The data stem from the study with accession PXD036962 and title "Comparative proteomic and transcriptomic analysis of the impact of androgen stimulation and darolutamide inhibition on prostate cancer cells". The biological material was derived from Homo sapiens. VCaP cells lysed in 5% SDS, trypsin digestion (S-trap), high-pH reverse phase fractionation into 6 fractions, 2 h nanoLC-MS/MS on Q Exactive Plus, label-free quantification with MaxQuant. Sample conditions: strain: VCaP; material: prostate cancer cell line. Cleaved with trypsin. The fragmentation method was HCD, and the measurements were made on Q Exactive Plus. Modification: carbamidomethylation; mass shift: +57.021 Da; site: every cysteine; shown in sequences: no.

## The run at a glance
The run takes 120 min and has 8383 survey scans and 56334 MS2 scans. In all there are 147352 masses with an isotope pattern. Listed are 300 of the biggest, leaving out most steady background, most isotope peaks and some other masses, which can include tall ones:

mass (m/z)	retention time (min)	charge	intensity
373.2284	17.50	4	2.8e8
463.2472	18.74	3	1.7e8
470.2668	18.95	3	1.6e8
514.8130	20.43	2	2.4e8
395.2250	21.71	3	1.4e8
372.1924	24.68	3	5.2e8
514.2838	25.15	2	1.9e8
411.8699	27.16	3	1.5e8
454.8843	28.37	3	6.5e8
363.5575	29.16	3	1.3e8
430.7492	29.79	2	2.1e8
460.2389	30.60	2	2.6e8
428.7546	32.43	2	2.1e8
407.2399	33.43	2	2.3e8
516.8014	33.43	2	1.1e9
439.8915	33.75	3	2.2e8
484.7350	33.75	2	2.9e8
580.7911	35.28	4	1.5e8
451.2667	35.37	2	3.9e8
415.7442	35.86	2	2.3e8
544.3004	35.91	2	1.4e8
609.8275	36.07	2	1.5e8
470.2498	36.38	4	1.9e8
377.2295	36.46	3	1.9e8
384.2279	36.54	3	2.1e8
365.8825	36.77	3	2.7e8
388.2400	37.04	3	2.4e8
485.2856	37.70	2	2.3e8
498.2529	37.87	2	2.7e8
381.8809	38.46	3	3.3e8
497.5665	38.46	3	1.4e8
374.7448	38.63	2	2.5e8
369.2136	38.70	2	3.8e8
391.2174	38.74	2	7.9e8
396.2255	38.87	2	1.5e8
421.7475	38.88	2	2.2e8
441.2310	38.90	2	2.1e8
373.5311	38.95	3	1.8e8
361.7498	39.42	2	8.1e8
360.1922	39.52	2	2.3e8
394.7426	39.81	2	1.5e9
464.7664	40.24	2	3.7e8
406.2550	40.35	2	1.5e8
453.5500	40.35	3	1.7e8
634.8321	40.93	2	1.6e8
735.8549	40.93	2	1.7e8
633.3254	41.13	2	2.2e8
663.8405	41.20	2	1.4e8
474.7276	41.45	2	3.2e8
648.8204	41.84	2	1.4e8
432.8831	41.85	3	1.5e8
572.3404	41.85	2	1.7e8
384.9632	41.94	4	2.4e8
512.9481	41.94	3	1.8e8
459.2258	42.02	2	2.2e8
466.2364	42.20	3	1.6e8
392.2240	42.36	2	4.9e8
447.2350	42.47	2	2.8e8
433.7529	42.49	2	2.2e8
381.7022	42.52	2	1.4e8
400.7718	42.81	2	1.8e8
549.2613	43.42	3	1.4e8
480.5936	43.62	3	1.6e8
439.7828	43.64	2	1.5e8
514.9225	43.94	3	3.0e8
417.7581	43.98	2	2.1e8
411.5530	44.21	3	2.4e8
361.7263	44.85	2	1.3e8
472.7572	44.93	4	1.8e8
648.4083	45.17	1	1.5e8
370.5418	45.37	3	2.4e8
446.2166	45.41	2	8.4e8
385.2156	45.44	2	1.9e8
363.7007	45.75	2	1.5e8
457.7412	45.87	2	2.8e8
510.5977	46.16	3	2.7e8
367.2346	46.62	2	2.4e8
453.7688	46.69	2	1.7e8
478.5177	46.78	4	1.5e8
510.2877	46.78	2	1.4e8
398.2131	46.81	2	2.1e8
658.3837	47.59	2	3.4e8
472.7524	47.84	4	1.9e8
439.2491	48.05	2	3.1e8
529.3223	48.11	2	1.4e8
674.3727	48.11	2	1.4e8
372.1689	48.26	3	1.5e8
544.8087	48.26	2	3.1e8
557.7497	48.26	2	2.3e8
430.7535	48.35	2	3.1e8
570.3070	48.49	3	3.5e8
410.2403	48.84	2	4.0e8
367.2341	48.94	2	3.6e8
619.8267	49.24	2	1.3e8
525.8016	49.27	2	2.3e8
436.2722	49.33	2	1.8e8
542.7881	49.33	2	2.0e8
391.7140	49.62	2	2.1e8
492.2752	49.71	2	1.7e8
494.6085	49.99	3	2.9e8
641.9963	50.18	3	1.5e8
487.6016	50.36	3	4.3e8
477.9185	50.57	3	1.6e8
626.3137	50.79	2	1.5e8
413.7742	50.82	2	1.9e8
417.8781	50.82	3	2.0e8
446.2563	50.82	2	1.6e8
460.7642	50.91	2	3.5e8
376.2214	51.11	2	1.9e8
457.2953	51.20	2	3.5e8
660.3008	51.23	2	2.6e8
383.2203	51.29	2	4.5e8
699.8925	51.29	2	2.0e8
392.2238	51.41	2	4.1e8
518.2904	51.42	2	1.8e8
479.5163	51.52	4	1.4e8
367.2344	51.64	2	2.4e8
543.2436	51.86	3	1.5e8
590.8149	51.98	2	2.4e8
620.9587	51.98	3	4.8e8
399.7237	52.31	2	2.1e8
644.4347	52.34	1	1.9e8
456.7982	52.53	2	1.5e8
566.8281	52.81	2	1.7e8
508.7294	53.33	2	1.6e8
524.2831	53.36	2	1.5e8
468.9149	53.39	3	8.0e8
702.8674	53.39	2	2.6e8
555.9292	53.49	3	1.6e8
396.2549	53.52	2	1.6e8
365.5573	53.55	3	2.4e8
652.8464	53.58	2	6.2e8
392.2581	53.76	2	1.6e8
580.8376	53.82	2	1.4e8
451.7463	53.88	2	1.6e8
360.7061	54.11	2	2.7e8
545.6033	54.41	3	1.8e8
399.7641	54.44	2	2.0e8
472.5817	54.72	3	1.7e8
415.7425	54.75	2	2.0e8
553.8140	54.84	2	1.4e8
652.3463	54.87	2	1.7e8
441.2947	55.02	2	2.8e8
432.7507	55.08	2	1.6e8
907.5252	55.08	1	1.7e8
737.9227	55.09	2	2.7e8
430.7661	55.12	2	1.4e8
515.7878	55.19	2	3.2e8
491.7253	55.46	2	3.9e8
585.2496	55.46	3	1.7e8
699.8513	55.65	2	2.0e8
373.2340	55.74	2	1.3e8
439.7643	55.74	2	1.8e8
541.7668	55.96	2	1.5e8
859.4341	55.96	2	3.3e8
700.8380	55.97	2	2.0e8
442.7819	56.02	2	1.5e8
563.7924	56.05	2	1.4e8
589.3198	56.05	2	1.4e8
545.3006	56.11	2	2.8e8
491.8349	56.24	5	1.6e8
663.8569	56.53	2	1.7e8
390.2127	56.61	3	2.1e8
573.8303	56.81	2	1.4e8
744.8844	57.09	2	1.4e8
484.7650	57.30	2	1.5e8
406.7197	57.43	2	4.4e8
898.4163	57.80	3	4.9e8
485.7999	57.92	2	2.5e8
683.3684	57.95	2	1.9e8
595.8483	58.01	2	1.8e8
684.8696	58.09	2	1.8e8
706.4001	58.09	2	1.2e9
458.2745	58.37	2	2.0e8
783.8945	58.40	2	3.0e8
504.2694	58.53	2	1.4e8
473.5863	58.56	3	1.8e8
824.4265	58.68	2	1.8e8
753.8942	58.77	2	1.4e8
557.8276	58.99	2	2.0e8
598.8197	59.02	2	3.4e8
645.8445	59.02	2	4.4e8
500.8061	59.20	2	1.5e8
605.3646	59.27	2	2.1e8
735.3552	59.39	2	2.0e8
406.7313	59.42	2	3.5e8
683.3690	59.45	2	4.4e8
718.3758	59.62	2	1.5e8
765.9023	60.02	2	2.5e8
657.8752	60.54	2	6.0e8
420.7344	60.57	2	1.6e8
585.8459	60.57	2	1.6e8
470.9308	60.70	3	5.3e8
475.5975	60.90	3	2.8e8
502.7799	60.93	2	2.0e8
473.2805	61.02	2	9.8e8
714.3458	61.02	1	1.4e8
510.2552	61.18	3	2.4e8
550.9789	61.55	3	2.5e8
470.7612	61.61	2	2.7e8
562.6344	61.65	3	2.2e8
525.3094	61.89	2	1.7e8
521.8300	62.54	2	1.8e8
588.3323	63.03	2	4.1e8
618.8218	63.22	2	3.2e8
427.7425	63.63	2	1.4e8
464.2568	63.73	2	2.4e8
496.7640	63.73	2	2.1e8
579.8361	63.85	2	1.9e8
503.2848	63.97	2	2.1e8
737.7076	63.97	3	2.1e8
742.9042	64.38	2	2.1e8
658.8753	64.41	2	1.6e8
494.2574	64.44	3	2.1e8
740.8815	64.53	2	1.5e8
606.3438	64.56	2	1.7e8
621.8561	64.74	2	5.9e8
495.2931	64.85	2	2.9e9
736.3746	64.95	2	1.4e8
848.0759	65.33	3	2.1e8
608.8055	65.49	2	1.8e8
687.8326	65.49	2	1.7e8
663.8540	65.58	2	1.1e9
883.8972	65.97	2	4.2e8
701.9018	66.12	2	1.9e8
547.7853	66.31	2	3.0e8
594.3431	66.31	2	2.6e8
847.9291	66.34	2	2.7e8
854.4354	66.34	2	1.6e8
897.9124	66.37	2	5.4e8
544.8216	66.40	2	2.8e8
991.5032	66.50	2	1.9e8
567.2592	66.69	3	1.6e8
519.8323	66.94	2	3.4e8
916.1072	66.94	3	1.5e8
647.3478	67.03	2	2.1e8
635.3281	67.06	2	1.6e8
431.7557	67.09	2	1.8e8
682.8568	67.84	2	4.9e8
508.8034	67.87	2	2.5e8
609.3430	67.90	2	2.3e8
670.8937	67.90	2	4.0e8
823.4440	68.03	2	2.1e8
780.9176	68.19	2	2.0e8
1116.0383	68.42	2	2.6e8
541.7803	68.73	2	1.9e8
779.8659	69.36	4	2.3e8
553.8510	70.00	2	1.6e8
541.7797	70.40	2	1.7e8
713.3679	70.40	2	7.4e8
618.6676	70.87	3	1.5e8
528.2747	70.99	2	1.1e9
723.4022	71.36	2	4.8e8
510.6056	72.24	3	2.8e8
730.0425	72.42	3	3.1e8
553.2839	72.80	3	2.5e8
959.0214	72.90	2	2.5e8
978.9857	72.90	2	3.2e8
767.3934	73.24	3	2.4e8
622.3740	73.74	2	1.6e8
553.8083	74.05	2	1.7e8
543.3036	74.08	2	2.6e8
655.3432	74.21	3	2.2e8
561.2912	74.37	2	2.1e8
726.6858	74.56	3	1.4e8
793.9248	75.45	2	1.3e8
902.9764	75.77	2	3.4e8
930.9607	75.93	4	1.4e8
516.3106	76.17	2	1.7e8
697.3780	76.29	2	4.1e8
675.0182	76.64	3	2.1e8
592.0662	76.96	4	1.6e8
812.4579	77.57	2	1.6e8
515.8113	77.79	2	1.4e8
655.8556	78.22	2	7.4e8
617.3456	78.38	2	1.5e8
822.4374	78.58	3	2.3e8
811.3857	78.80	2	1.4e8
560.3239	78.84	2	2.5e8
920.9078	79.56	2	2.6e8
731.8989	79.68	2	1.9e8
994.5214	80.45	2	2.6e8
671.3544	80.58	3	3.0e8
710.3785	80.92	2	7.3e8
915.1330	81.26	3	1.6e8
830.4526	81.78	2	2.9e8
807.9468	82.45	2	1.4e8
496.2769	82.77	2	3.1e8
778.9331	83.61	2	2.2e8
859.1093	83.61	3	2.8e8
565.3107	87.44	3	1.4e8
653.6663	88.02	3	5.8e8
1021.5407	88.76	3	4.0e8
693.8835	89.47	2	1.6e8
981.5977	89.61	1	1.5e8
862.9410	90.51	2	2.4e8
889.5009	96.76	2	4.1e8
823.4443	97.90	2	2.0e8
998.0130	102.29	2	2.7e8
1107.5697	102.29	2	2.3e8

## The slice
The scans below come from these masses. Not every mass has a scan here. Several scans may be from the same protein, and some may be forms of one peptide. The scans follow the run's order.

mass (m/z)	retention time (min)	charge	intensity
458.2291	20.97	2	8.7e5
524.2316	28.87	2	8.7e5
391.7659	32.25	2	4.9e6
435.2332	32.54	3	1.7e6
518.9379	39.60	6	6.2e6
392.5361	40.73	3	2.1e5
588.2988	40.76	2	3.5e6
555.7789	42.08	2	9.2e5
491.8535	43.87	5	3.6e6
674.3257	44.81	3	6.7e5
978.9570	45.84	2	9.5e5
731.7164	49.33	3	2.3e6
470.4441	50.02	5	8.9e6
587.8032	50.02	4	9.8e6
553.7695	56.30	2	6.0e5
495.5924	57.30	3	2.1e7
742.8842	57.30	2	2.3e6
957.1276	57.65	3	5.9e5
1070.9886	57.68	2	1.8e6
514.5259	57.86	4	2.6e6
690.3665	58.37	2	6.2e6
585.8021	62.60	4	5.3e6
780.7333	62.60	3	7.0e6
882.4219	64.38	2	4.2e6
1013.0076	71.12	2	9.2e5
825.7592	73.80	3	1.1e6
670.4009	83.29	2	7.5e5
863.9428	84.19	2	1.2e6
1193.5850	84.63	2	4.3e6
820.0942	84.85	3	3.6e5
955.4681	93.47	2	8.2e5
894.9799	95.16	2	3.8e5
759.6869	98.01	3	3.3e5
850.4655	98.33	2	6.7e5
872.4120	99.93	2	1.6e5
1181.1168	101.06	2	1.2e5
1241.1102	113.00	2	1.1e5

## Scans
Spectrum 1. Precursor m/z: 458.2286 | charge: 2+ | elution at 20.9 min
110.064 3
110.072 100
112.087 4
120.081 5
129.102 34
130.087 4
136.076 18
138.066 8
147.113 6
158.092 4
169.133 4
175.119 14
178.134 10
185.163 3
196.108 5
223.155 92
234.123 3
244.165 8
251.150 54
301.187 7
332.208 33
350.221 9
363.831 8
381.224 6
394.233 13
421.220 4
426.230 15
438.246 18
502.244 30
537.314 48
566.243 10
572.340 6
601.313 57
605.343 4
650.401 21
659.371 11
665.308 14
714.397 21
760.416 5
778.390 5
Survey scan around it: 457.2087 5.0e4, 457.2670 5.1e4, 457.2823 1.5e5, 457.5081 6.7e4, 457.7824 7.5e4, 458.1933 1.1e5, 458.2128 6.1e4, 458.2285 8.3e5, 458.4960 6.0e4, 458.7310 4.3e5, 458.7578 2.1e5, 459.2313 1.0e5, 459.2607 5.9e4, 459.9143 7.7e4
Annotated peaks:
110.072,H immonium
112.087,R-NH3 immonium
158.092,y1-NH3
175.119,y1
223.155,a2
251.150,b2
332.208,b3-H2O
350.221,b3
426.230,p-CH4SO++
502.244,y4-CH4SO
566.243,y4
601.313,y5-CH4SO
665.308,y5
714.397,y6-CH4SO
778.390,y6
Sequence: HIVPM[Oxidation]M[Oxidation]R
ID confidence: 90%
Next best: nothing close
Protein: Protein furry homolog-like (FRYL, O94915)

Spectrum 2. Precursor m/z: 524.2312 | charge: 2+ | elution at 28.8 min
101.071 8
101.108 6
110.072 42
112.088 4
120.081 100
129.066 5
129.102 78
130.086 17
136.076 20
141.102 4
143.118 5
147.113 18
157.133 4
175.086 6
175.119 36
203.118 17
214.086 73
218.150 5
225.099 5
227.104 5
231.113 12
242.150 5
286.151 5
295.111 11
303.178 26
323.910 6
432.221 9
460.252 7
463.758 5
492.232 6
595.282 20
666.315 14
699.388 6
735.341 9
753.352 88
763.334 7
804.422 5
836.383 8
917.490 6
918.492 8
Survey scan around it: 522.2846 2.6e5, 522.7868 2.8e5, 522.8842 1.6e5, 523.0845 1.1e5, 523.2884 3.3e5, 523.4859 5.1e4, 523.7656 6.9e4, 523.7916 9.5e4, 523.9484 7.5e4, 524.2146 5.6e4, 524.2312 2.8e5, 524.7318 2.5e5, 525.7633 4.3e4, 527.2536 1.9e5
Annotated peaks:
101.071,Q immonium
112.088,R-NH3 immonium
120.081,F immonium
136.076,Y immonium
175.119,y1
231.113,b2-CH4SO
286.151,y2-NH3
295.111,b2
303.178,y2
432.221,y3
492.232,p-CH4SO++
595.282,y4
666.315,y5
735.341,y6-H2O
753.352,y6
Sequence: FM[Oxidation]SAYEQR
ID confidence: 99%
Next best: nothing close
Protein: Splicing factor 3A subunit 2 (SF3A2, Q15428)

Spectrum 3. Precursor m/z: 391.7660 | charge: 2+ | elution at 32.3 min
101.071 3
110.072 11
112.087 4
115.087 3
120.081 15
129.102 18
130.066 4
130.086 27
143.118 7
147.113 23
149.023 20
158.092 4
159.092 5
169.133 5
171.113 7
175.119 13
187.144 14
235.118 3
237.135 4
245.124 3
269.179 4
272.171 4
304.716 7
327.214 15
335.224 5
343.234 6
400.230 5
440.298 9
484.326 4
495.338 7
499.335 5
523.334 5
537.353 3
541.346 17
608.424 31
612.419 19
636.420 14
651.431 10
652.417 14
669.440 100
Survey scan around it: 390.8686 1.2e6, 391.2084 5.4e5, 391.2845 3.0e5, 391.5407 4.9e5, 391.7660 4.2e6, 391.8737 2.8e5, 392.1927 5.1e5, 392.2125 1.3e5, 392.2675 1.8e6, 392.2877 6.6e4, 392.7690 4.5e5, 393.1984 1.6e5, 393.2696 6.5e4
Annotated peaks:
112.087,R-NH3 immonium
129.102,y1-H2O
130.086,y1-NH3
143.118,a2
147.113,y1
171.113,b2
269.179,b5++
327.214,internal-GLR
335.224,y6++
343.234,y3
440.298,b4
499.335,y4
537.353,b5
608.424,a6
612.419,y5
636.420,b6
652.417,y6-NH3
669.440,y6
Sequence: LGLRPVK
ID confidence: 99%
Next best: nothing close
Protein: Large ribosomal subunit protein mL53 (MRPL53, Q96EL3)

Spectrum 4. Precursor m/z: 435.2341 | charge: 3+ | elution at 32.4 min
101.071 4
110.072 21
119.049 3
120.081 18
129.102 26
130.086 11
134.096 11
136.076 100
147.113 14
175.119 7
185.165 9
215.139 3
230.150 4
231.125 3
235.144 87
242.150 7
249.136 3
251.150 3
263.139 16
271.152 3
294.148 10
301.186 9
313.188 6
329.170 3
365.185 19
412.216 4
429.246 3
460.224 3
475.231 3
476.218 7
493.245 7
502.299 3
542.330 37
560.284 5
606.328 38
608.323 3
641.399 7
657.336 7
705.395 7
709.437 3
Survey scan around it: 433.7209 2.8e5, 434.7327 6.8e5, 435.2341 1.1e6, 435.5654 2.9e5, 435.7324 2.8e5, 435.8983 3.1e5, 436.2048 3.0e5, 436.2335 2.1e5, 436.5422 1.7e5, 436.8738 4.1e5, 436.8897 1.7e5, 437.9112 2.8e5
Annotated peaks:
101.071,Q immonium
110.072,H immonium
120.081,F immonium
129.102,y1-H2O
130.086,y1-NH3
147.113,y1
249.136,b2-NH3
502.299,y4
Sequence: KHLEFM[Oxidation]NQLK
ID confidence: 60%
Next best: nothing close
Protein: Kinesin light chain 1 (KLC1, Q07866), if the peptide is right
Likely co-fragmented peptide: YVLQAM[Oxidation]K/2 at m/z 434.73, with b2 263.139, y2 294.148, y3 365.185, y4 493.245, y5 606.328, y6 705.395

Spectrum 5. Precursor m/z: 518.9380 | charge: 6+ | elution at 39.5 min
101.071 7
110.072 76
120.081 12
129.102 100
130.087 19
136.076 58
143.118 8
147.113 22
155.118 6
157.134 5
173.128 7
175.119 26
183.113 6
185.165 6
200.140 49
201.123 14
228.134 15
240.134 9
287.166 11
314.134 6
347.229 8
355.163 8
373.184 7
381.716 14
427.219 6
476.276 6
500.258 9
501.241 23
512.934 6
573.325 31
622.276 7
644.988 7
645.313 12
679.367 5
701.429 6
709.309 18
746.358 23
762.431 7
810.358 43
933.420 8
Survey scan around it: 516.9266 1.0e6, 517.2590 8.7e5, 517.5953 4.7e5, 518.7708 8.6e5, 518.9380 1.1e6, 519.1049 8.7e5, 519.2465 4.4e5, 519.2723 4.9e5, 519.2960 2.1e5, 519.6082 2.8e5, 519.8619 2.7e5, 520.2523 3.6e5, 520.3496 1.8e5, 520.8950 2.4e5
Annotated peaks:
101.071,Q immonium
110.072,H immonium
129.102,y1-H2O
130.087,y1-NH3
136.076,Y immonium
147.113,y1
240.134,b2-H2O
287.166,y5++
314.134,internal-PES
347.229,y3
355.163,b3-H2O
427.219,internal-PESL
476.276,y4
573.325,y5
Sequence: EKDLAVHQTGHNSGVIHSGIYYKPESLK isolated at M+1
ID confidence: 55%
Next best: nothing close
Protein: L-2-hydroxyglutarate dehydrogenase, mitochondrial (L2HGDH, Q9H9P8), if the peptide is right

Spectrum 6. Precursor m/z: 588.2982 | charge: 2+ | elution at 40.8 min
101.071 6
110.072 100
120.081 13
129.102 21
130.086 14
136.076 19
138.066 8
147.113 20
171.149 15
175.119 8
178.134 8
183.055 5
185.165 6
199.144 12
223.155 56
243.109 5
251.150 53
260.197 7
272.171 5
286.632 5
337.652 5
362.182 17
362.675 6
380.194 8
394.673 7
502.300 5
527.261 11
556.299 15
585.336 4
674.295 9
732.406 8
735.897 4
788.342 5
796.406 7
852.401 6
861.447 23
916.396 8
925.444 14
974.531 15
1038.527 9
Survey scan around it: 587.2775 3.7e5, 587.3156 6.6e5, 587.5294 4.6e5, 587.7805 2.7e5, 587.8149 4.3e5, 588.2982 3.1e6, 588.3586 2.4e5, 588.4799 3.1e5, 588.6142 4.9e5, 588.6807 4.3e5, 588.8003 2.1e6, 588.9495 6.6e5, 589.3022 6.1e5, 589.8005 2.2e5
Annotated peaks:
101.071,Q immonium
110.072,H immonium
120.081,F immonium
129.102,y1-H2O
130.086,y1-NH3
147.113,y1
223.155,a2
243.109,internal-NQ
251.150,b2
260.197,y2
337.652,b5++
362.182,b3-H2O
380.194,b3
394.673,b6++
502.300,y4
527.261,b4
556.299,p-CH4SO++
585.336,y5-CH4SO
674.295,b5
732.406,y6-CH4SO
788.342,b6
796.406,y6
852.401,b7-CH4SO
861.447,y7-CH4SO
916.396,b7
925.444,y7
974.531,y8-CH4SO
1038.527,y8
Sequence: HLEFM[Oxidation]NQLK
ID confidence: 99%
Next best: nothing close
Protein: Kinesin light chain 1 (KLC1, Q07866)

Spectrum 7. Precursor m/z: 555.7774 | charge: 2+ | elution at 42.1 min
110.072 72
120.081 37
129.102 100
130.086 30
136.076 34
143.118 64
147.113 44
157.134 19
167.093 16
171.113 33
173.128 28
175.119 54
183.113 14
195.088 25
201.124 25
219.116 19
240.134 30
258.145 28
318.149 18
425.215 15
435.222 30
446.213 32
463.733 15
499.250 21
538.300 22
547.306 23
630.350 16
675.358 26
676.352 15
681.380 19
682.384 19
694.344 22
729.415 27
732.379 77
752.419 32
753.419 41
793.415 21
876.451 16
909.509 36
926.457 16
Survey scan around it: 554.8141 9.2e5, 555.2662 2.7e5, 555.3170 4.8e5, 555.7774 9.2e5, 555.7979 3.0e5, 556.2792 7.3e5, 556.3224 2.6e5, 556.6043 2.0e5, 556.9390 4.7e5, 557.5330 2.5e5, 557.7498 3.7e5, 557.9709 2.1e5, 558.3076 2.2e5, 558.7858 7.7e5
Annotated peaks:
129.102,y1-H2O
130.086,y1-NH3
143.118,a2
147.113,y1
171.113,b2
258.145,y2-H2O
318.149,b3
547.306,y5
630.350,y6-CH4SO
694.344,y6
729.415,y7-CH4SO
793.415,y7
876.451,y8-CH4SO
Sequence: GLM[Oxidation]VM[Oxidation]SAIEK
ID confidence: 90%
Next best: nothing close
Protein: Iron-sulfur cluster transfer protein NUBPL (NUBPL, Q8TB37)

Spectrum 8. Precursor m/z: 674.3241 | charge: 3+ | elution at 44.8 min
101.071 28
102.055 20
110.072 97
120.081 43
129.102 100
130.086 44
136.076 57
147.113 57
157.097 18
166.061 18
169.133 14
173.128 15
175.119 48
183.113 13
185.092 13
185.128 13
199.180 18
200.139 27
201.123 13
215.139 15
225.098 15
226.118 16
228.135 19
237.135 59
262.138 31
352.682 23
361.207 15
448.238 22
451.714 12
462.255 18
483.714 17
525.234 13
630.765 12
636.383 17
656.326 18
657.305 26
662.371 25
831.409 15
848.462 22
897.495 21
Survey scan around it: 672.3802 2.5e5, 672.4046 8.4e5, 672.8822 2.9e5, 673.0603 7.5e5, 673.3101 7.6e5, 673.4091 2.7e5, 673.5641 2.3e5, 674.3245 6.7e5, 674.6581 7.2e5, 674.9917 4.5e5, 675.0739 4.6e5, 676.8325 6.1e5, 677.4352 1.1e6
Annotated peaks:
101.071,Q immonium
110.072,H immonium
120.081,F immonium
129.102,y1-H2O
130.086,y1-NH3
147.113,y1
173.128,internal-VT-CO
183.113,internal-VT-H2O
201.123,internal-VT
215.139,internal-TL
237.135,b2-NH3
262.138,y2
352.682,b6++
361.207,y3
448.238,y4
462.255,b4
483.714,b8++
630.765,b10++
662.371,y6
Sequence: RPAHNQM[Oxidation]DM[Oxidation]FVTLSVDK
ID confidence: 99%
Next best: nothing close
Protein: Polyisoprenoid diphosphate/phosphate phosphohydrolase PLPP6 (PLPP6, Q8IY26)

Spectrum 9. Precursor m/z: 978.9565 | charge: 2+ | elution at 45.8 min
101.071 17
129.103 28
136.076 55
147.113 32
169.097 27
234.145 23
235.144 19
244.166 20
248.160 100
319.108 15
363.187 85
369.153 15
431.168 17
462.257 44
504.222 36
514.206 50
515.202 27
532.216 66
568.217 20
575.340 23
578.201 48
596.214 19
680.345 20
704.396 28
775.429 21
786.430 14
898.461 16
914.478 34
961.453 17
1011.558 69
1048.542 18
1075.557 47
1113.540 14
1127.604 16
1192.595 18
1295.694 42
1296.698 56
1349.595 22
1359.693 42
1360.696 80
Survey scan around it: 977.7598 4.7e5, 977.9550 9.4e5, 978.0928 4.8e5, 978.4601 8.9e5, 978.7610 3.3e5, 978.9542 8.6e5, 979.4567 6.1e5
Annotated peaks:
101.071,Q immonium
129.103,y1-H2O
136.076,Y immonium
147.113,y1
234.145,y2
235.144,a2
704.396,y6
775.429,y7
1048.542,y9
Sequence: VYGAQNEM[Oxidation]CLATQQLSK
ID confidence: 90%
Next best: nothing close
Protein: DCC-interacting protein 13-beta (APPL2, Q8NEU8)

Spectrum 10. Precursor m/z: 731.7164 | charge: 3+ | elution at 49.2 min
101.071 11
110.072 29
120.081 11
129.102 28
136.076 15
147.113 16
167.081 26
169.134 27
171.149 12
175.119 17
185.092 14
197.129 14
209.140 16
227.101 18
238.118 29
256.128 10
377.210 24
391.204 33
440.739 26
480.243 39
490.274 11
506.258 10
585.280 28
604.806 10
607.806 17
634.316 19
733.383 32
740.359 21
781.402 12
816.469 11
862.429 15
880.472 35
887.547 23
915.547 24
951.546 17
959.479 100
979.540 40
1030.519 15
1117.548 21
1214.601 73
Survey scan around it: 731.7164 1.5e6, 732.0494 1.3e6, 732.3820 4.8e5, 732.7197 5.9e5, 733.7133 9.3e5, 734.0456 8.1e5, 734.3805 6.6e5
Annotated peaks:
101.071,Q immonium
167.081,internal-PS-H2O
169.134,internal-PV-CO
175.119,y1
185.092,internal-PS
197.129,internal-PV
227.101,internal-PE
238.118,internal-PSA-H2O
256.128,internal-PSA
391.204,b7++
440.739,b8++
480.243,y8++
490.274,b9++
506.258,y4
585.280,b5
607.806,y11++
634.316,y5
733.383,y6
781.402,b7
816.469,b8-CH4SO
862.429,y7
880.472,b8
915.547,b9-CH4SO
951.546,a9
959.479,y8
979.540,b9
1030.519,y9
1117.548,y10
1214.601,y11
Sequence: SRPPM[Oxidation]PVVVPSAPEVQETTR
ID confidence: 99%
Next best: nothing close
Protein: Neogenin (NEO1, Q92859)

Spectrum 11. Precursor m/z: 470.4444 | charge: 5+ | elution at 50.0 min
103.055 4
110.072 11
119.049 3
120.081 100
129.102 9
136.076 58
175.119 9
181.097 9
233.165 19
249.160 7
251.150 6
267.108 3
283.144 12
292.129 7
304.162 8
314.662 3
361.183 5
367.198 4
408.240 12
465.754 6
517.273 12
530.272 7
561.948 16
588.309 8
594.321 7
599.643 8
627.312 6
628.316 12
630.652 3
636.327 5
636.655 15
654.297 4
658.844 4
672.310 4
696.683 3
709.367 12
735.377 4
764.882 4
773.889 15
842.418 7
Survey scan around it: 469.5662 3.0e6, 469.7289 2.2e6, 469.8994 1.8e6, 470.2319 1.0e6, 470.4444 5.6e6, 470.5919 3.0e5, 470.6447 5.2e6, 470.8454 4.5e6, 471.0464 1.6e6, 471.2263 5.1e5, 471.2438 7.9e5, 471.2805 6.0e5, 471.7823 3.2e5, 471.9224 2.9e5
Annotated peaks:
110.072,H immonium
120.081,F immonium
136.076,Y immonium
175.119,y1
233.165,a2
251.150,internal-LH
267.108,internal-HE
292.129,internal-YQ
304.162,y2
408.240,y6++
465.754,y7++
530.272,y8++
561.948,y13+++
594.321,y9++
599.643,y14+++
636.327,b10-H2O++
658.844,y10++
696.683,y16+++
709.367,y11++
764.882,y12-H2O++
773.889,y12++
842.418,y13++
Sequence: FLYQLHETEKEDLIREER
ID confidence: 99%
Next best: nothing close
Protein: U5 small nuclear ribonucleoprotein 200 kDa helicase (SNRNP200, O75643)

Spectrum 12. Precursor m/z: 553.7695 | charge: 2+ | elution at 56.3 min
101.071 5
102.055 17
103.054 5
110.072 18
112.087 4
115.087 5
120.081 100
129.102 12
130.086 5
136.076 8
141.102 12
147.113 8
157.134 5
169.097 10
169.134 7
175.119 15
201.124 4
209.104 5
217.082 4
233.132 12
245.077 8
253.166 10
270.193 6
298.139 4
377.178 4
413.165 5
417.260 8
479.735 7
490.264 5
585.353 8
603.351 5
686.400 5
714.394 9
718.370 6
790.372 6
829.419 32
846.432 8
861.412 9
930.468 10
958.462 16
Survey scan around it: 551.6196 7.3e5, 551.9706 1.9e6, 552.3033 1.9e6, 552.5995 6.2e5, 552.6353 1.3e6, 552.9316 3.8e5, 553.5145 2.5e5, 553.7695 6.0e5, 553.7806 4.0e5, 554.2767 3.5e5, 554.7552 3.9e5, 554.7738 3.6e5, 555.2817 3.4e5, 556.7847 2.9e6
Annotated peaks: -
Sequence: not identified

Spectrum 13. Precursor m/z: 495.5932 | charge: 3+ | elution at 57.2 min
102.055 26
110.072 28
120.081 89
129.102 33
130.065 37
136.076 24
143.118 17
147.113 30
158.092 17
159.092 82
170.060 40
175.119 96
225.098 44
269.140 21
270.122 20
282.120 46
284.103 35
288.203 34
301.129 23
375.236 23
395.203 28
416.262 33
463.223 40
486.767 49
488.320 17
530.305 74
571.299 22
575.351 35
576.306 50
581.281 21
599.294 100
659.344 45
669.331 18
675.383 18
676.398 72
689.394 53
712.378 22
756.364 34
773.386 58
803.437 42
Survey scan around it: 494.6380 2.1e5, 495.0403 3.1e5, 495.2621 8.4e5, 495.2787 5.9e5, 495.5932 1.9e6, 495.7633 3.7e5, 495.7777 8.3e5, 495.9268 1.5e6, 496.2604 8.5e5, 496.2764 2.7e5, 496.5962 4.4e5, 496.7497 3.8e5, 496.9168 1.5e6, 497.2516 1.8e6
Annotated peaks:
102.055,E immonium
110.072,H immonium
120.081,F immonium
158.092,y1-NH3
175.119,y1
225.098,b2
282.120,b3
288.203,y2
395.203,b4
416.262,y3
530.305,y4
571.299,a6
581.281,b6-H2O
599.294,b6
659.344,y5
712.378,b7
756.364,y6-NH3
773.386,y6
Sequence: SHGLFGLNENQLR
ID confidence: 99%
Next best: nothing close
Protein: Zinc finger CCCH-type antiviral protein 1-like (ZC3HAV1L, Q96H79)

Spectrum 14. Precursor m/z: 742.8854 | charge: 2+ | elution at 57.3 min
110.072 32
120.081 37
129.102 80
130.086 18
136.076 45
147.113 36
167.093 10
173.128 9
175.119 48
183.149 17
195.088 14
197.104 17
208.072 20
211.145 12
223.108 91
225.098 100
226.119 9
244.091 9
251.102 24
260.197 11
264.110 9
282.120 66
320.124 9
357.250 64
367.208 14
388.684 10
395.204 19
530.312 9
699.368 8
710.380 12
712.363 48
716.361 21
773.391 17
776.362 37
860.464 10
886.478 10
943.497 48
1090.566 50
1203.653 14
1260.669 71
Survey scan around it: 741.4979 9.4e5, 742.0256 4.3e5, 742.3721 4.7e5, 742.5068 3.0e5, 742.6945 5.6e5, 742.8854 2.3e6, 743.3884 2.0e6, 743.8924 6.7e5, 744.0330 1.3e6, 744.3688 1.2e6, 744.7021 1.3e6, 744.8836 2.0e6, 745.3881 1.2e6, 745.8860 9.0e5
Same neutral mass as scan 13, at another charge and at about the same time. Shared peaks include that scan's b2, b3, b4, y1 and y6.
Annotated peaks:
110.072,H immonium
120.081,F immonium
167.093,internal-HG-CO
175.119,y1
195.088,internal-HG
197.104,a2
225.098,b2
244.091,internal-NE
264.110,b3-H2O
282.120,b3
367.208,a4
395.204,b4
699.368,y12++
773.391,y6
886.478,y7
943.497,y8
1090.566,y9
1203.653,y10
1260.669,y11
Sequence: SHGLFGLNENQLR
ID confidence: 99%
Next best: nothing close
Protein: Zinc finger CCCH-type antiviral protein 1-like (ZC3HAV1L, Q96H79)

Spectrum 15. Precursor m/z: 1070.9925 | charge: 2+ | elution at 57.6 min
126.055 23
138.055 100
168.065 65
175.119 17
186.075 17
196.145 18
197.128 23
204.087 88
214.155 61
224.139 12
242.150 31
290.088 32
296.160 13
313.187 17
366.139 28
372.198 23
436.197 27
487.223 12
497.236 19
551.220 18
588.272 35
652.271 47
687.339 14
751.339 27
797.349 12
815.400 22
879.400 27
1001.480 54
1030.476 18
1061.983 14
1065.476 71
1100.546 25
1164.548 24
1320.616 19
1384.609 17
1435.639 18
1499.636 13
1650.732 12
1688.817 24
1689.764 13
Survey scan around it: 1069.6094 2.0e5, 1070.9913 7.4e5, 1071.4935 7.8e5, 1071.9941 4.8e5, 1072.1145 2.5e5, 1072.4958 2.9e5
Annotated peaks:
175.119,y1
214.155,a2
224.139,b2-H2O
242.150,b2
296.160,b3-NH3
313.187,b3
372.198,y3-CH4SO
436.197,y3
487.223,y4-CH4SO
497.236,b5-NH3
551.220,y4
588.272,y5-CH4SO
652.271,y5
687.339,y6-CH4SO
751.339,y6
797.349,b8-NH3
815.400,y7-CH4SO
879.400,y7
1001.480,y8-CH4SO
1061.983,p-H2O++
1065.476,y8
1100.546,y9-CH4SO
1164.548,y9
Sequence: QIANSQDGYVWQVTDM[Oxidation]NR
ID confidence: 99%
Next best: nothing close
Protein: RNA-binding protein RO60 (RO60, P10155)

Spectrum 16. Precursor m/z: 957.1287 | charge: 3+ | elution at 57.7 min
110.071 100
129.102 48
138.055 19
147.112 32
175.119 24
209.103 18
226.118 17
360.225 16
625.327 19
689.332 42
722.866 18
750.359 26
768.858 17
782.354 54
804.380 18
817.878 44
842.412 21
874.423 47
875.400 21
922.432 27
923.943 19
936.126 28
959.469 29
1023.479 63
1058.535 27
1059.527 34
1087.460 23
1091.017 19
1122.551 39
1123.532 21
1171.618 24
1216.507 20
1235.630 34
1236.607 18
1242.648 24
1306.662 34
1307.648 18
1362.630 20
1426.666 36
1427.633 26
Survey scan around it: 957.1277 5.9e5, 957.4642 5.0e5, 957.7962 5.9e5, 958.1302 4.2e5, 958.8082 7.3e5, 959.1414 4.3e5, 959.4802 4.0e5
Annotated peaks:
110.071,H immonium
129.102,y1-H2O
147.112,y1
209.103,internal-HA
226.118,b2-H2O
360.225,y3
625.327,b6-CH4SO
689.332,b6
782.354,b14++
817.878,b15++
874.423,b16++
922.432,y8
923.943,b17++
1023.479,y9
1087.460,b10
1091.017,y20++
1122.551,y10
1216.507,b11
1235.630,y11
1306.662,y12
1362.630,y25-NH3++
1426.666,b13
Sequence: KDGQM[Oxidation]LPGEDEPLHALVTANTM[Oxidation]ENVK
ID confidence: 90%
Next best: nothing close
Protein: Splicing factor 1 (SF1, Q15637)

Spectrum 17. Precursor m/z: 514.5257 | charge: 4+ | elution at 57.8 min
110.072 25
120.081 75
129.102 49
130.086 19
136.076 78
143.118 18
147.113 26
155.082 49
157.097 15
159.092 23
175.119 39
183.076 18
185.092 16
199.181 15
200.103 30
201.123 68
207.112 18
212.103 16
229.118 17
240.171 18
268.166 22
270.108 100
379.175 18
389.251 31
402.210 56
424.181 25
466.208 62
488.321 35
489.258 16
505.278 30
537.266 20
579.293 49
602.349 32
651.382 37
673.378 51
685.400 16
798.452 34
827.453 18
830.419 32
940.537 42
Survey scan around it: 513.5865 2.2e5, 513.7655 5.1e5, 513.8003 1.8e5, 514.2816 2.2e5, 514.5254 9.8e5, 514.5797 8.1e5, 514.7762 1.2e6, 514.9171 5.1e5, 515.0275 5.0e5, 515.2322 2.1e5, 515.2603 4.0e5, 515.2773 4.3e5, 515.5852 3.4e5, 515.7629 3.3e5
Annotated peaks:
110.072,H immonium
175.119,y1
268.166,internal-PGL
270.108,internal-PGD
379.175,y3
402.210,y4-CH4SO
424.181,internal-PGDPG
466.208,y4
489.258,b4
537.266,internal-PGLPGD
579.293,y5
673.378,b6
685.400,y7-CH4SO
827.453,b8
940.537,b9
Sequence: THIHLAPGLPGDPGIISGM[Oxidation]R
ID confidence: 90%
Next best: nothing close
Protein: tRNA 2'-phosphotransferase 1 (TRPT1, Q86TN4)

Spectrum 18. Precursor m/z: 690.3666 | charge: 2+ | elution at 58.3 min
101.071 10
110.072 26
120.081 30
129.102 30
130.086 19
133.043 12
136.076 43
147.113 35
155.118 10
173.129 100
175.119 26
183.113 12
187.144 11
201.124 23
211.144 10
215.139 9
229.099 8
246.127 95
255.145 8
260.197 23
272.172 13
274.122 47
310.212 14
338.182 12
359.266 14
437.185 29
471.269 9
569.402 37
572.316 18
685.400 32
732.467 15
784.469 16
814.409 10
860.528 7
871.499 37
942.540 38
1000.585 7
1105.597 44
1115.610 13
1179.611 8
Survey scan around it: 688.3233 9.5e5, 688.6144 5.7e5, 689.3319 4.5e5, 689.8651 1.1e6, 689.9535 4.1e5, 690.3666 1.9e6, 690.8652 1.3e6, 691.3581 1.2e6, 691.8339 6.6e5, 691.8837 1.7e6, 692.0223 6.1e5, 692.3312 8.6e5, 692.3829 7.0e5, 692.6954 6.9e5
Annotated peaks:
101.071,Q immonium
129.102,y1-H2O
130.086,y1-NH3
136.076,Y immonium
147.113,y1
173.129,a2
183.113,b2-H2O
201.124,b2
260.197,y2
310.212,internal-PIV
359.266,y3
569.402,y5
732.467,y6
860.528,y7
1000.585,y9-CH4SO
1115.610,y10-CH4SO
1179.611,y10
Sequence: SIDGM[Oxidation]QYPIVIK
ID confidence: 99%
Next best: nothing close
Protein: L-2-hydroxyglutarate dehydrogenase, mitochondrial (L2HGDH, Q9H9P8)
Likely co-fragmented peptide: CLYASVLTAQPR/2 at m/z 689.86, with y1 175.119, y2 272.172, b2 274.122, b3 437.185, y4 471.269, y5 572.316, y6 685.400, y7 784.469, y8 871.499, y9 942.540, y10 1105.597

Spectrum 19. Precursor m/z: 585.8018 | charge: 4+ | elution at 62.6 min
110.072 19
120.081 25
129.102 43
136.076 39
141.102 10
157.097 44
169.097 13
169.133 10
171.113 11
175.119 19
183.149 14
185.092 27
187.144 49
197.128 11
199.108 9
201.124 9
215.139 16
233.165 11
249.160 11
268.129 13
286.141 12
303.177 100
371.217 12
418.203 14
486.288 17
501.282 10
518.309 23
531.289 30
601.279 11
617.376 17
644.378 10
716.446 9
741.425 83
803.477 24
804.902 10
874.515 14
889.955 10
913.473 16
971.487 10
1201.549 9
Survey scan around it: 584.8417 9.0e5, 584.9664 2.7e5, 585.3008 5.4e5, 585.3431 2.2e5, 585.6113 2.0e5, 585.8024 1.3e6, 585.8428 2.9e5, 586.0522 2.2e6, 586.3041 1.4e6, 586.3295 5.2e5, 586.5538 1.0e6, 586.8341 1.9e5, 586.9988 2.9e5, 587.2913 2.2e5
Annotated peaks:
110.072,H immonium
136.076,Y immonium
157.097,a2
171.113,internal-GI
175.119,y1
185.092,b2
187.144,internal-TL-CO
197.128,internal-TL-H2O
199.108,internal-PT
201.124,internal-IS
215.139,internal-TL
268.129,b3-H2O
286.141,b3
303.177,y2
371.217,y6++
418.203,y3
531.289,y4
644.378,y5
741.425,y6
804.902,y14++
889.955,y16++
913.473,y8
971.487,y17++
Sequence: SPTLYGISHDDLKGDPLLDQR
ID confidence: 99%
Next best: nothing close
Protein: U5 small nuclear ribonucleoprotein 200 kDa helicase (SNRNP200, O75643)

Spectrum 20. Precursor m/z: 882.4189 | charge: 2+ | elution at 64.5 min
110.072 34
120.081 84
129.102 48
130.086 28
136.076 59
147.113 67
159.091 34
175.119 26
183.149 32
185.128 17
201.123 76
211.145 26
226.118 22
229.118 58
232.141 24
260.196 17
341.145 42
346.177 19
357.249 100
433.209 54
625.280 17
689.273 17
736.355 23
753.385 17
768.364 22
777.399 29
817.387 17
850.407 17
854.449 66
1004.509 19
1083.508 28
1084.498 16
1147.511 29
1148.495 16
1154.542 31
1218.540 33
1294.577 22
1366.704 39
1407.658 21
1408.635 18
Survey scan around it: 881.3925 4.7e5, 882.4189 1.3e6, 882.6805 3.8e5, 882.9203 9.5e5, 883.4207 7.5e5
Annotated peaks:
110.072,H immonium
120.081,F immonium
129.102,y1-H2O
130.086,y1-NH3
147.113,y1
201.123,a2
229.118,b2
433.209,b4
753.385,y7-CH4SO
768.364,y14++
817.387,y7
1083.508,y10-CH4SO
1084.498,b10
1147.511,y10
1154.542,y11-CH4SO
1218.540,y11
Sequence: DLFGLASNEHDLSM[Oxidation]AK
ID confidence: 90%
Next best: nothing close
Protein: DCC-interacting protein 13-beta (APPL2, Q8NEU8)

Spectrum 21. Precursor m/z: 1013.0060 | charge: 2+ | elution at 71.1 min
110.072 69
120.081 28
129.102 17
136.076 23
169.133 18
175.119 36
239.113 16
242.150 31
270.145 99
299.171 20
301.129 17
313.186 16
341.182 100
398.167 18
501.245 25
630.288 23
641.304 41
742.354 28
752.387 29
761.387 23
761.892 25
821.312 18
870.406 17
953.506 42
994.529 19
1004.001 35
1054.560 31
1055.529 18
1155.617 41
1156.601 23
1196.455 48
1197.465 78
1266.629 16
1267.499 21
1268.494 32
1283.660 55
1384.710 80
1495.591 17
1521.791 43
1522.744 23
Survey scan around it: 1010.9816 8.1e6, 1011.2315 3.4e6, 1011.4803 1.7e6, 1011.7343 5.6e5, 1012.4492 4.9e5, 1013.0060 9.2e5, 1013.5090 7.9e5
Annotated peaks:
110.072,H immonium
136.076,Y immonium
175.119,y1
239.113,internal-HT
242.150,a2
270.145,b2
301.129,internal-YH
313.186,a3
341.182,b3
501.245,y3
630.288,y4
641.304,b5
742.354,b6
752.387,y12-H2O++
761.387,y12++
761.892,y12++ 13C
870.406,b7
953.506,y7
1004.001,p-H2O++
1054.560,y8
1155.617,y9
1266.629,y10-NH3
1283.660,y10
1384.710,y11
Sequence: [Formyl]-LQAYHTQTTPLIEYYR
ID confidence: 90%
Next best: nothing close
Protein: Adenylate kinase 2, mitochondrial (AK2, P54819)

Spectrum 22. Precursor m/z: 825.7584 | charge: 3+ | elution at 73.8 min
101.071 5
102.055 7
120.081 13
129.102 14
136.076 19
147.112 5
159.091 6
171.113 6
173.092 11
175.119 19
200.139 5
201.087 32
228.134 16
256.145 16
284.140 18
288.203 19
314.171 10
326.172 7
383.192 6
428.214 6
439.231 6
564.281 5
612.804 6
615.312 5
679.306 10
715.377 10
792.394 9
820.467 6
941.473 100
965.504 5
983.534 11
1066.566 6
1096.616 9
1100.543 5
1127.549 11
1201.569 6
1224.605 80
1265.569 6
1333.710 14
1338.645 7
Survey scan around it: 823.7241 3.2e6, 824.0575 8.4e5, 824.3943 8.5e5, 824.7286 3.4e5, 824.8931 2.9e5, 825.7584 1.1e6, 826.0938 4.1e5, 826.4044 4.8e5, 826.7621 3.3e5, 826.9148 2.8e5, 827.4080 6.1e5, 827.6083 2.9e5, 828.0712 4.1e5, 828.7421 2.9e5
Annotated peaks:
101.071,Q immonium
102.055,E immonium
136.076,Y immonium
175.119,y1
288.203,y2
615.312,y5-CH4SO
679.306,y5
792.394,y6
820.467,b8
941.473,y15++
983.534,b9
1096.616,b10
1201.569,y10-CH4SO
1265.569,y10
Sequence: KPAPAQLNYLLTDEQIM[Oxidation]EDLR isolated at M+1
ID confidence: 90%
Next best: nothing close
Protein: Sin3 histone deacetylase corepressor complex component SDS3 (SUDS3, Q9H7L9)

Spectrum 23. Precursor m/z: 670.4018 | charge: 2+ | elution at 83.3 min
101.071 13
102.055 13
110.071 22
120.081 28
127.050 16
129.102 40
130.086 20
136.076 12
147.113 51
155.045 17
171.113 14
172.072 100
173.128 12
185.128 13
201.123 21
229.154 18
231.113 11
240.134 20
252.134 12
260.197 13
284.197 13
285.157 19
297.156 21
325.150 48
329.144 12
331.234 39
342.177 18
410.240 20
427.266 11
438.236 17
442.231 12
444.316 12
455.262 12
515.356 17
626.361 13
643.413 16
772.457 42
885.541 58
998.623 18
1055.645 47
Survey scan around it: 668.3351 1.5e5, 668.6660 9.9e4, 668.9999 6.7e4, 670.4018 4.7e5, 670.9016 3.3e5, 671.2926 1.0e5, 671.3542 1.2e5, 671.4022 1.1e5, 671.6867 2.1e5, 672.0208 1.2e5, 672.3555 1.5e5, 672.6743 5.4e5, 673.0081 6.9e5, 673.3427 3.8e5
Annotated peaks:
101.071,Q immonium
102.055,E immonium
129.102,y1-H2O
130.086,y1-NH3
147.113,y1
155.045,b2-NH3
171.113,internal-LG
172.072,b2
185.128,internal-AI
260.197,y2
284.197,internal-LGL
285.157,b3
325.150,b4-NH3
329.144,internal-EQA
331.234,y3
342.177,b4
427.266,a5
438.236,b5-NH3
442.231,internal-LEQA
444.316,y4
455.262,b5
515.356,y5
643.413,y6
772.457,y7
885.541,y8
998.623,y9
1055.645,y10
Sequence: GNLGLLEQAIALK
ID confidence: 99%
Next best: nothing close
Protein: Myelin transcription factor 1 (MYT1, Q01538)

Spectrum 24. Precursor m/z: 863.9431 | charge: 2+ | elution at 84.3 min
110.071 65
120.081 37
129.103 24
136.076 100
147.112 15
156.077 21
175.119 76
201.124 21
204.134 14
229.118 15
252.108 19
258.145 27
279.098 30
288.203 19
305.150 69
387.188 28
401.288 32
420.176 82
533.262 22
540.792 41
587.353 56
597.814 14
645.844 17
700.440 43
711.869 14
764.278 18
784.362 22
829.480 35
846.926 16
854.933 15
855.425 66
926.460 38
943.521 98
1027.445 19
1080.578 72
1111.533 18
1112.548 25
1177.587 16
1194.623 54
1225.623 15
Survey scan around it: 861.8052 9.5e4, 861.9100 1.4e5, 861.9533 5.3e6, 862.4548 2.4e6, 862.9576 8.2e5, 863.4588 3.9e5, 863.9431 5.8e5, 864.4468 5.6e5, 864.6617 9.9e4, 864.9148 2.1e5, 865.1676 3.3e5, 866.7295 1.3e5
Annotated peaks:
110.071,H immonium
136.076,Y immonium
175.119,y1
201.124,internal-DL-CO
229.118,internal-DL
252.108,internal-NH
279.098,internal-YD
288.203,y2
305.150,b2
401.288,y3
420.176,b3
533.262,b4
540.792,y9++
587.353,y5
597.814,y10++
645.844,y11-NH3++
700.440,y6
711.869,y12++
784.362,b6
829.480,y7
854.933,p-H2O++
855.425,p-NH3++
943.521,y8
1027.445,b8
1080.578,y9
1177.587,y10-NH3
1194.623,y10
Sequence: [Formyl]-LYDLNHNEIGELIR
ID confidence: 85%
Next best: nothing close
Protein: U5 small nuclear ribonucleoprotein 200 kDa helicase (SNRNP200, O75643)

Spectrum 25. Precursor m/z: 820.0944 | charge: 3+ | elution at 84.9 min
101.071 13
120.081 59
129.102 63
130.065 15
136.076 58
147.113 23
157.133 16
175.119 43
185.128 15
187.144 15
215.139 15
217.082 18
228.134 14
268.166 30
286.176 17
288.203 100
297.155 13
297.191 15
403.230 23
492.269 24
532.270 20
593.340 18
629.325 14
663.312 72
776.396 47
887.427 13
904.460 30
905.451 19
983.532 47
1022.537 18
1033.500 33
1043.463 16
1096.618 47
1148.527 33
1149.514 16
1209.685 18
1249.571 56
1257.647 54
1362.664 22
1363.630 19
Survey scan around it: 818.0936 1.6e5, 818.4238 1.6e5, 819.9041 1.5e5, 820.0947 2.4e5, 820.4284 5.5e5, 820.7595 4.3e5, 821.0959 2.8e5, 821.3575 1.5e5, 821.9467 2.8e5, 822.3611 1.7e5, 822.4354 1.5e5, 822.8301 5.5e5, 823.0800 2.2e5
Annotated peaks:
101.071,Q immonium
136.076,Y immonium
175.119,y1
187.144,internal-LT-CO
215.139,internal-LT
217.082,internal-TD
228.134,internal-LN
288.203,y2
297.155,internal-PAQ
297.191,b3
403.230,y3
492.269,b9++
532.270,y4
593.340,b6
663.312,y5
776.396,y6
887.427,y7-NH3
904.460,y7
983.532,b9
1033.500,y8
1096.618,b10
1148.527,y9
1249.571,y10
1362.664,y11
Sequence: KPAPAQLNYLLTDEQIMEDLR
ID confidence: 99%
Next best: nothing close
Protein: Sin3 histone deacetylase corepressor complex component SDS3 (SUDS3, Q9H7L9)

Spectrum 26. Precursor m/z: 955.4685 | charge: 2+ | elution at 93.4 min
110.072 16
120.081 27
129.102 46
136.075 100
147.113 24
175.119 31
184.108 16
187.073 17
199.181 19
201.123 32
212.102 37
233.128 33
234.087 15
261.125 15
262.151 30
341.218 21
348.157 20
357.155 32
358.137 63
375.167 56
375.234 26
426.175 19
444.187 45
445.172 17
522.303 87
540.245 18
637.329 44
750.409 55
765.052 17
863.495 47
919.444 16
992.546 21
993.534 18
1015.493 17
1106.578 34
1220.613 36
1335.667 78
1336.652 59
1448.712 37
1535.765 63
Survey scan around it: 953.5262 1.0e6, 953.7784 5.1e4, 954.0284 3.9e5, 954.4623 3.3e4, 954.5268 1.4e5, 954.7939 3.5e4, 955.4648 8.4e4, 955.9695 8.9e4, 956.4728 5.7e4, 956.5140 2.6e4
Annotated peaks:
120.081,F immonium
136.075,Y immonium
175.119,y1
184.108,a2
201.123,internal-SI
212.102,b2
233.128,internal-PY-CO
261.125,internal-PY
262.151,y2
348.157,internal-PYS
357.155,b3-H2O
358.137,b3-NH3
375.167,b3
375.234,y3
444.187,b4-H2O
445.172,b4-NH3
522.303,y4
637.329,y5
750.409,y6
863.495,y7
992.546,y8
1106.578,y9
1220.613,y10
1335.667,y11
1448.712,y12
1535.765,y13
Sequence: NPYSIDNNELLDFLSR
ID confidence: 99%
Next best: nothing close
Protein: Multiple C2 and transmembrane domain-containing protein 2 (MCTP2, Q6DN12)

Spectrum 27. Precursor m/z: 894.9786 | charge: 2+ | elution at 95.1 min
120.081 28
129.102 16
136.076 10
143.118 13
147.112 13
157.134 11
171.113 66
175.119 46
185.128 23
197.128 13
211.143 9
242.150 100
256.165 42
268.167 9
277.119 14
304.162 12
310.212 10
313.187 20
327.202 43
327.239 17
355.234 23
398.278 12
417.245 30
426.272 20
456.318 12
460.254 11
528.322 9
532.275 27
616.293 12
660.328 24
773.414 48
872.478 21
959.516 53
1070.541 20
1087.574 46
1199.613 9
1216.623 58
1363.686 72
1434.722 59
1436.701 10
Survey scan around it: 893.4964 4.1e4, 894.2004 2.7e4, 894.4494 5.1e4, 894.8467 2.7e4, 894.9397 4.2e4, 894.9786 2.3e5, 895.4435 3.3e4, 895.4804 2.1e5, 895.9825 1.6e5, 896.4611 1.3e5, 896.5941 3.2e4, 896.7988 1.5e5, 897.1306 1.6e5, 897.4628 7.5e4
Annotated peaks:
120.081,F immonium
143.118,a2
157.134,internal-AL-CO
171.113,b2
175.119,y1
185.128,internal-AL
242.150,b3
256.165,internal-AAL
277.119,internal-FE
304.162,y2
327.202,internal-AALA
327.239,a4
355.234,b4
398.278,a5
417.245,y3
426.272,b5
532.275,y4
660.328,y5
773.414,y6
872.478,y7
959.516,y8
1070.541,y9-NH3
1087.574,y9
1216.623,y10
1363.686,y11
1434.722,y12
Sequence: VAALAFEQSVLQDLER
ID confidence: 99%
Next best: nothing close
Protein: Ras-related protein Rab-36 (RAB36, O95755)

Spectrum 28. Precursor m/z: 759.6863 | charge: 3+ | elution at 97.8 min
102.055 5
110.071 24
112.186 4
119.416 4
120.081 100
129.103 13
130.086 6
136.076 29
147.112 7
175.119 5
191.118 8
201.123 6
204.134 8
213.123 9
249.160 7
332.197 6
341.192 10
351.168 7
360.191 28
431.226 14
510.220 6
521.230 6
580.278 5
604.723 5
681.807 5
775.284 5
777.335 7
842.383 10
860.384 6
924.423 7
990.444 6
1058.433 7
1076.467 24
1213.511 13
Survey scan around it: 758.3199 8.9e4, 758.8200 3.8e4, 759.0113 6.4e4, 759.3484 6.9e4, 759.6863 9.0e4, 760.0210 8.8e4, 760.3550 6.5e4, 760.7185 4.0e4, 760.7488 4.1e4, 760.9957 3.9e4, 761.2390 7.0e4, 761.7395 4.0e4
Annotated peaks:
102.055,E immonium
110.071,H immonium
120.081,F immonium
129.103,y1-H2O
130.086,y1-NH3
136.076,Y immonium
147.112,y1
204.134,y2
213.123,b2
332.197,a3
341.192,y3
360.191,b3
431.226,b4
580.278,y5-H2O
842.383,y14++
860.384,y7
1076.467,y9
1213.511,y10
Sequence: [Formyl]-LAFAYLEDLHSEFDEQHGK
ID confidence: 90%
Next best: nothing close
Protein: Vesicle-trafficking protein SEC22b (SEC22B, O75396)

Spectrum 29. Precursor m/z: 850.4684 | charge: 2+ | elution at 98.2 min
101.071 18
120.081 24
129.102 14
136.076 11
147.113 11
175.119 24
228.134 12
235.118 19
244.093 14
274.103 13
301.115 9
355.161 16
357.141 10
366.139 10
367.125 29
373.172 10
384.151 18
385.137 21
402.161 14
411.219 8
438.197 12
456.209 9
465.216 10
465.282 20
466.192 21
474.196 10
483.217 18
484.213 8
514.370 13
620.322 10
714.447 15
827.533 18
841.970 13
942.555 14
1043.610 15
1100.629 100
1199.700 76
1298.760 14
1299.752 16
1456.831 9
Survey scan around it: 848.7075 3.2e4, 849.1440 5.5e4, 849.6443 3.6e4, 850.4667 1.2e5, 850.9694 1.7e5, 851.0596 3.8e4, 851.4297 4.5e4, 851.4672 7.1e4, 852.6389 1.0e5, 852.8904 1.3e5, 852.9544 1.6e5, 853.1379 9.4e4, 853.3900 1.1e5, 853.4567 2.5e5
Annotated peaks:
101.071,a1
175.119,y1
244.093,b2
274.103,internal-N[Deamidated]GT
301.115,b3
373.172,internal-N[Deamidated]GTV
384.151,b4-H2O
385.137,b4-NH3
402.161,b4
483.217,b5-H2O
514.370,y4
714.447,y6
827.533,y7
942.555,y8
1043.610,y9
1100.629,y10
1199.700,y11
1298.760,y12
1456.831,y14
Sequence: QN[Deamidated]GTVVGTDIAELLLR
ID confidence: 95%
Next best: Q[Deamidated]NGTVVGTDIAELLLR [5%]
Too few site-determining ions to place the modification firmly.
Protein: Protein transport protein Sec16A (SEC16A, O15027)

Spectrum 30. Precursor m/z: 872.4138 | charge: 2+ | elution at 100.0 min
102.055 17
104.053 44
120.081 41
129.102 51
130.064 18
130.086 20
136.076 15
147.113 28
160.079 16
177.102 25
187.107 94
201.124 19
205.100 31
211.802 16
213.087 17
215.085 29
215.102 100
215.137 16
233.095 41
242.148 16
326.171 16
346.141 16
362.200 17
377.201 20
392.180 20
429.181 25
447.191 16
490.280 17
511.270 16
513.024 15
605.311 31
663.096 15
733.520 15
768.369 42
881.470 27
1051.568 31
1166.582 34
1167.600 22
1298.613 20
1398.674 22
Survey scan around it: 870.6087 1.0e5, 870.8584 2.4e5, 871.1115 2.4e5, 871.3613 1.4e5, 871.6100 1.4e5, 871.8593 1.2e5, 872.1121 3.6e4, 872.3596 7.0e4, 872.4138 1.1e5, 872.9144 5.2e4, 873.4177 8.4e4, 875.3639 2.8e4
Annotated peaks:
102.055,E immonium
104.053,M immonium
129.102,y1-H2O
130.086,y1-NH3
136.076,Y immonium
147.113,y1
187.107,a2
205.100,internal-MT-CO
215.085,internal-MT-H2O
215.102,b2
215.137,internal-LT
233.095,internal-MT
346.141,b3
377.201,y3
392.180,internal-LYD
429.181,b4-H2O
447.191,b4
490.280,y4
605.311,y5
768.369,y6
881.470,y7
1051.568,y9
1166.582,y10
1398.674,y12
Sequence: DVMTMDGLLYDLTEK
ID confidence: 99%
Next best: nothing close
Protein: Tyrosine-protein kinase STYK1 (STYK1, Q6J9G0)

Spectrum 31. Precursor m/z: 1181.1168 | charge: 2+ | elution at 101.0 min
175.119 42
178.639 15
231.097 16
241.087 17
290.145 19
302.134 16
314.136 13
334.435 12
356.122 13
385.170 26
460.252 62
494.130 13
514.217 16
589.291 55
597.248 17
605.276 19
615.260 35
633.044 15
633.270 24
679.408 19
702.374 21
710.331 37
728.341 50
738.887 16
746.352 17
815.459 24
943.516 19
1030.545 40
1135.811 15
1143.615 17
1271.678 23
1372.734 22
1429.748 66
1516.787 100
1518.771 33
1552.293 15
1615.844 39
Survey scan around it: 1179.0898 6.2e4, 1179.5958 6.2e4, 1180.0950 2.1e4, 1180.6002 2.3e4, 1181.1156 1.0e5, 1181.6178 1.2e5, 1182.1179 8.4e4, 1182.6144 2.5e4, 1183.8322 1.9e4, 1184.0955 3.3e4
Annotated peaks:
175.119,y1
231.097,internal-TE
290.145,y2
302.134,b3
385.170,b4-H2O
460.252,y4
514.217,b5-H2O
589.291,y5
605.276,a6
615.260,b6-H2O
633.270,b6
702.374,y6
728.341,b7-H2O
746.352,b7
815.459,y7
943.516,y8
1030.545,y9
1143.615,y10
1271.678,y11
1372.734,y12
1429.748,y13
1516.787,y14
1615.844,y15
Sequence: SDVTETLVSGTQLSQLIEGLDR
ID confidence: 99%
Next best: nothing close
Protein: Neogenin (NEO1, Q92859)

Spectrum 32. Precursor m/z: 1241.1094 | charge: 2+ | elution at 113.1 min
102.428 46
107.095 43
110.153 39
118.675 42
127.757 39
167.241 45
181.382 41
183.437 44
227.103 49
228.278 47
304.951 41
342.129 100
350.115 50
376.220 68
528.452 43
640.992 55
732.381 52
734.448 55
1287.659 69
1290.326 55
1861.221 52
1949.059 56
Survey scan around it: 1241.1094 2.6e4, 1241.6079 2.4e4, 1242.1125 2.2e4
Annotated peaks: -
Sequence: unassigned

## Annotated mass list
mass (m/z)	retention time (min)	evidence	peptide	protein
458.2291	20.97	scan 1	HIVPM[Oxidation]M[Oxidation]R	FRYL
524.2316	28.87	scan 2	FM[Oxidation]SAYEQR	SF3A2
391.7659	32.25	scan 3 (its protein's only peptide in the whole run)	LGLRPVK	MRPL53 (rests on one peptide)
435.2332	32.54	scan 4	KHLEFM[Oxidation]NQLK (uncertain)	KLC1, if the peptide is right
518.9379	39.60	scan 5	EKDLAVHQTGHNSGVIHSGIYYKPESLK isolated at M+1 (uncertain)	L2HGDH, if the peptide is right
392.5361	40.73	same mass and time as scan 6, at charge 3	HLEFM[Oxidation]NQLK	KLC1
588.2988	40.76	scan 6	HLEFM[Oxidation]NQLK	KLC1
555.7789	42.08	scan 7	GLM[Oxidation]VM[Oxidation]SAIEK	NUBPL
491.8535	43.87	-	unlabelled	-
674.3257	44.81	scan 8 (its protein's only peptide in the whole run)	RPAHNQM[Oxidation]DM[Oxidation]FVTLSVDK	PLPP6 (rests on one peptide)
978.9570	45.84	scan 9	VYGAQNEM[Oxidation]CLATQQLSK	APPL2
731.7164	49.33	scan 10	SRPPM[Oxidation]PVVVPSAPEVQETTR	NEO1
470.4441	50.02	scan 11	FLYQLHETEKEDLIREER	SNRNP200
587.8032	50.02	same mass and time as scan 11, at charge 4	FLYQLHETEKEDLIREER	SNRNP200
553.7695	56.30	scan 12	unlabelled	-
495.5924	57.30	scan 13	SHGLFGLNENQLR	ZC3HAV1L
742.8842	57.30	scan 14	SHGLFGLNENQLR	ZC3HAV1L
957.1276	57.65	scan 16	KDGQM[Oxidation]LPGEDEPLHALVTANTM[Oxidation]ENVK	SF1
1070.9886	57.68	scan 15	QIANSQDGYVWQVTDM[Oxidation]NR	RO60
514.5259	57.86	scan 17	THIHLAPGLPGDPGIISGM[Oxidation]R	TRPT1
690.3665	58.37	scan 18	SIDGM[Oxidation]QYPIVIK	L2HGDH
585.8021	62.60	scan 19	SPTLYGISHDDLKGDPLLDQR	SNRNP200
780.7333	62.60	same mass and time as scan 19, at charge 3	SPTLYGISHDDLKGDPLLDQR	SNRNP200
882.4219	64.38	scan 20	DLFGLASNEHDLSM[Oxidation]AK	APPL2
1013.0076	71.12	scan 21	[Formyl]-LQAYHTQTTPLIEYYR	AK2
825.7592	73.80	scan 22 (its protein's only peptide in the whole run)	KPAPAQLNYLLTDEQIM[Oxidation]EDLR isolated at M+1	SUDS3 (rests on one peptide)
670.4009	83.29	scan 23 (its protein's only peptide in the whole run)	GNLGLLEQAIALK	MYT1 (rests on one peptide)
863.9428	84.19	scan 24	[Formyl]-LYDLNHNEIGELIR	SNRNP200
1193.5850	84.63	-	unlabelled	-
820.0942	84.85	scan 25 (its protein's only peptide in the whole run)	KPAPAQLNYLLTDEQIMEDLR	SUDS3 (rests on one peptide)
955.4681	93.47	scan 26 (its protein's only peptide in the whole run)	NPYSIDNNELLDFLSR	MCTP2 (rests on one peptide)
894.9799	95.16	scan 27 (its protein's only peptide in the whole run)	VAALAFEQSVLQDLER	RAB36 (rests on one peptide)
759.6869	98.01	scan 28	[Formyl]-LAFAYLEDLHSEFDEQHGK	SEC22B
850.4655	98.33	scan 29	QN[Deamidated]GTVVGTDIAELLLR (site uncertain)	SEC16A
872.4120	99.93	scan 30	DVMTMDGLLYDLTEK	STYK1
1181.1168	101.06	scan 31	SDVTETLVSGTQLSQLIEGLDR	NEO1
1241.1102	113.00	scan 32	unlabelled	-

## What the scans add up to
- Scans 9 and 20: 2 peptides of DCC-interacting protein 13-beta (APPL2, Q8NEU8). These scans cover residues 47-63 and 131-146 of its 664 residues.
- Scans 10 and 31: 2 peptides of Neogenin (NEO1, Q92859). These scans cover residues 680-701 and 1408-1427 of its 1461 residues.
- Scans 11, 19 and 24: 3 peptides of U5 small nuclear ribonucleoprotein 200 kDa helicase (SNRNP200, O75643). These scans cover residues 359-376, 932-952 and 1153-1166 of its 2136 residues.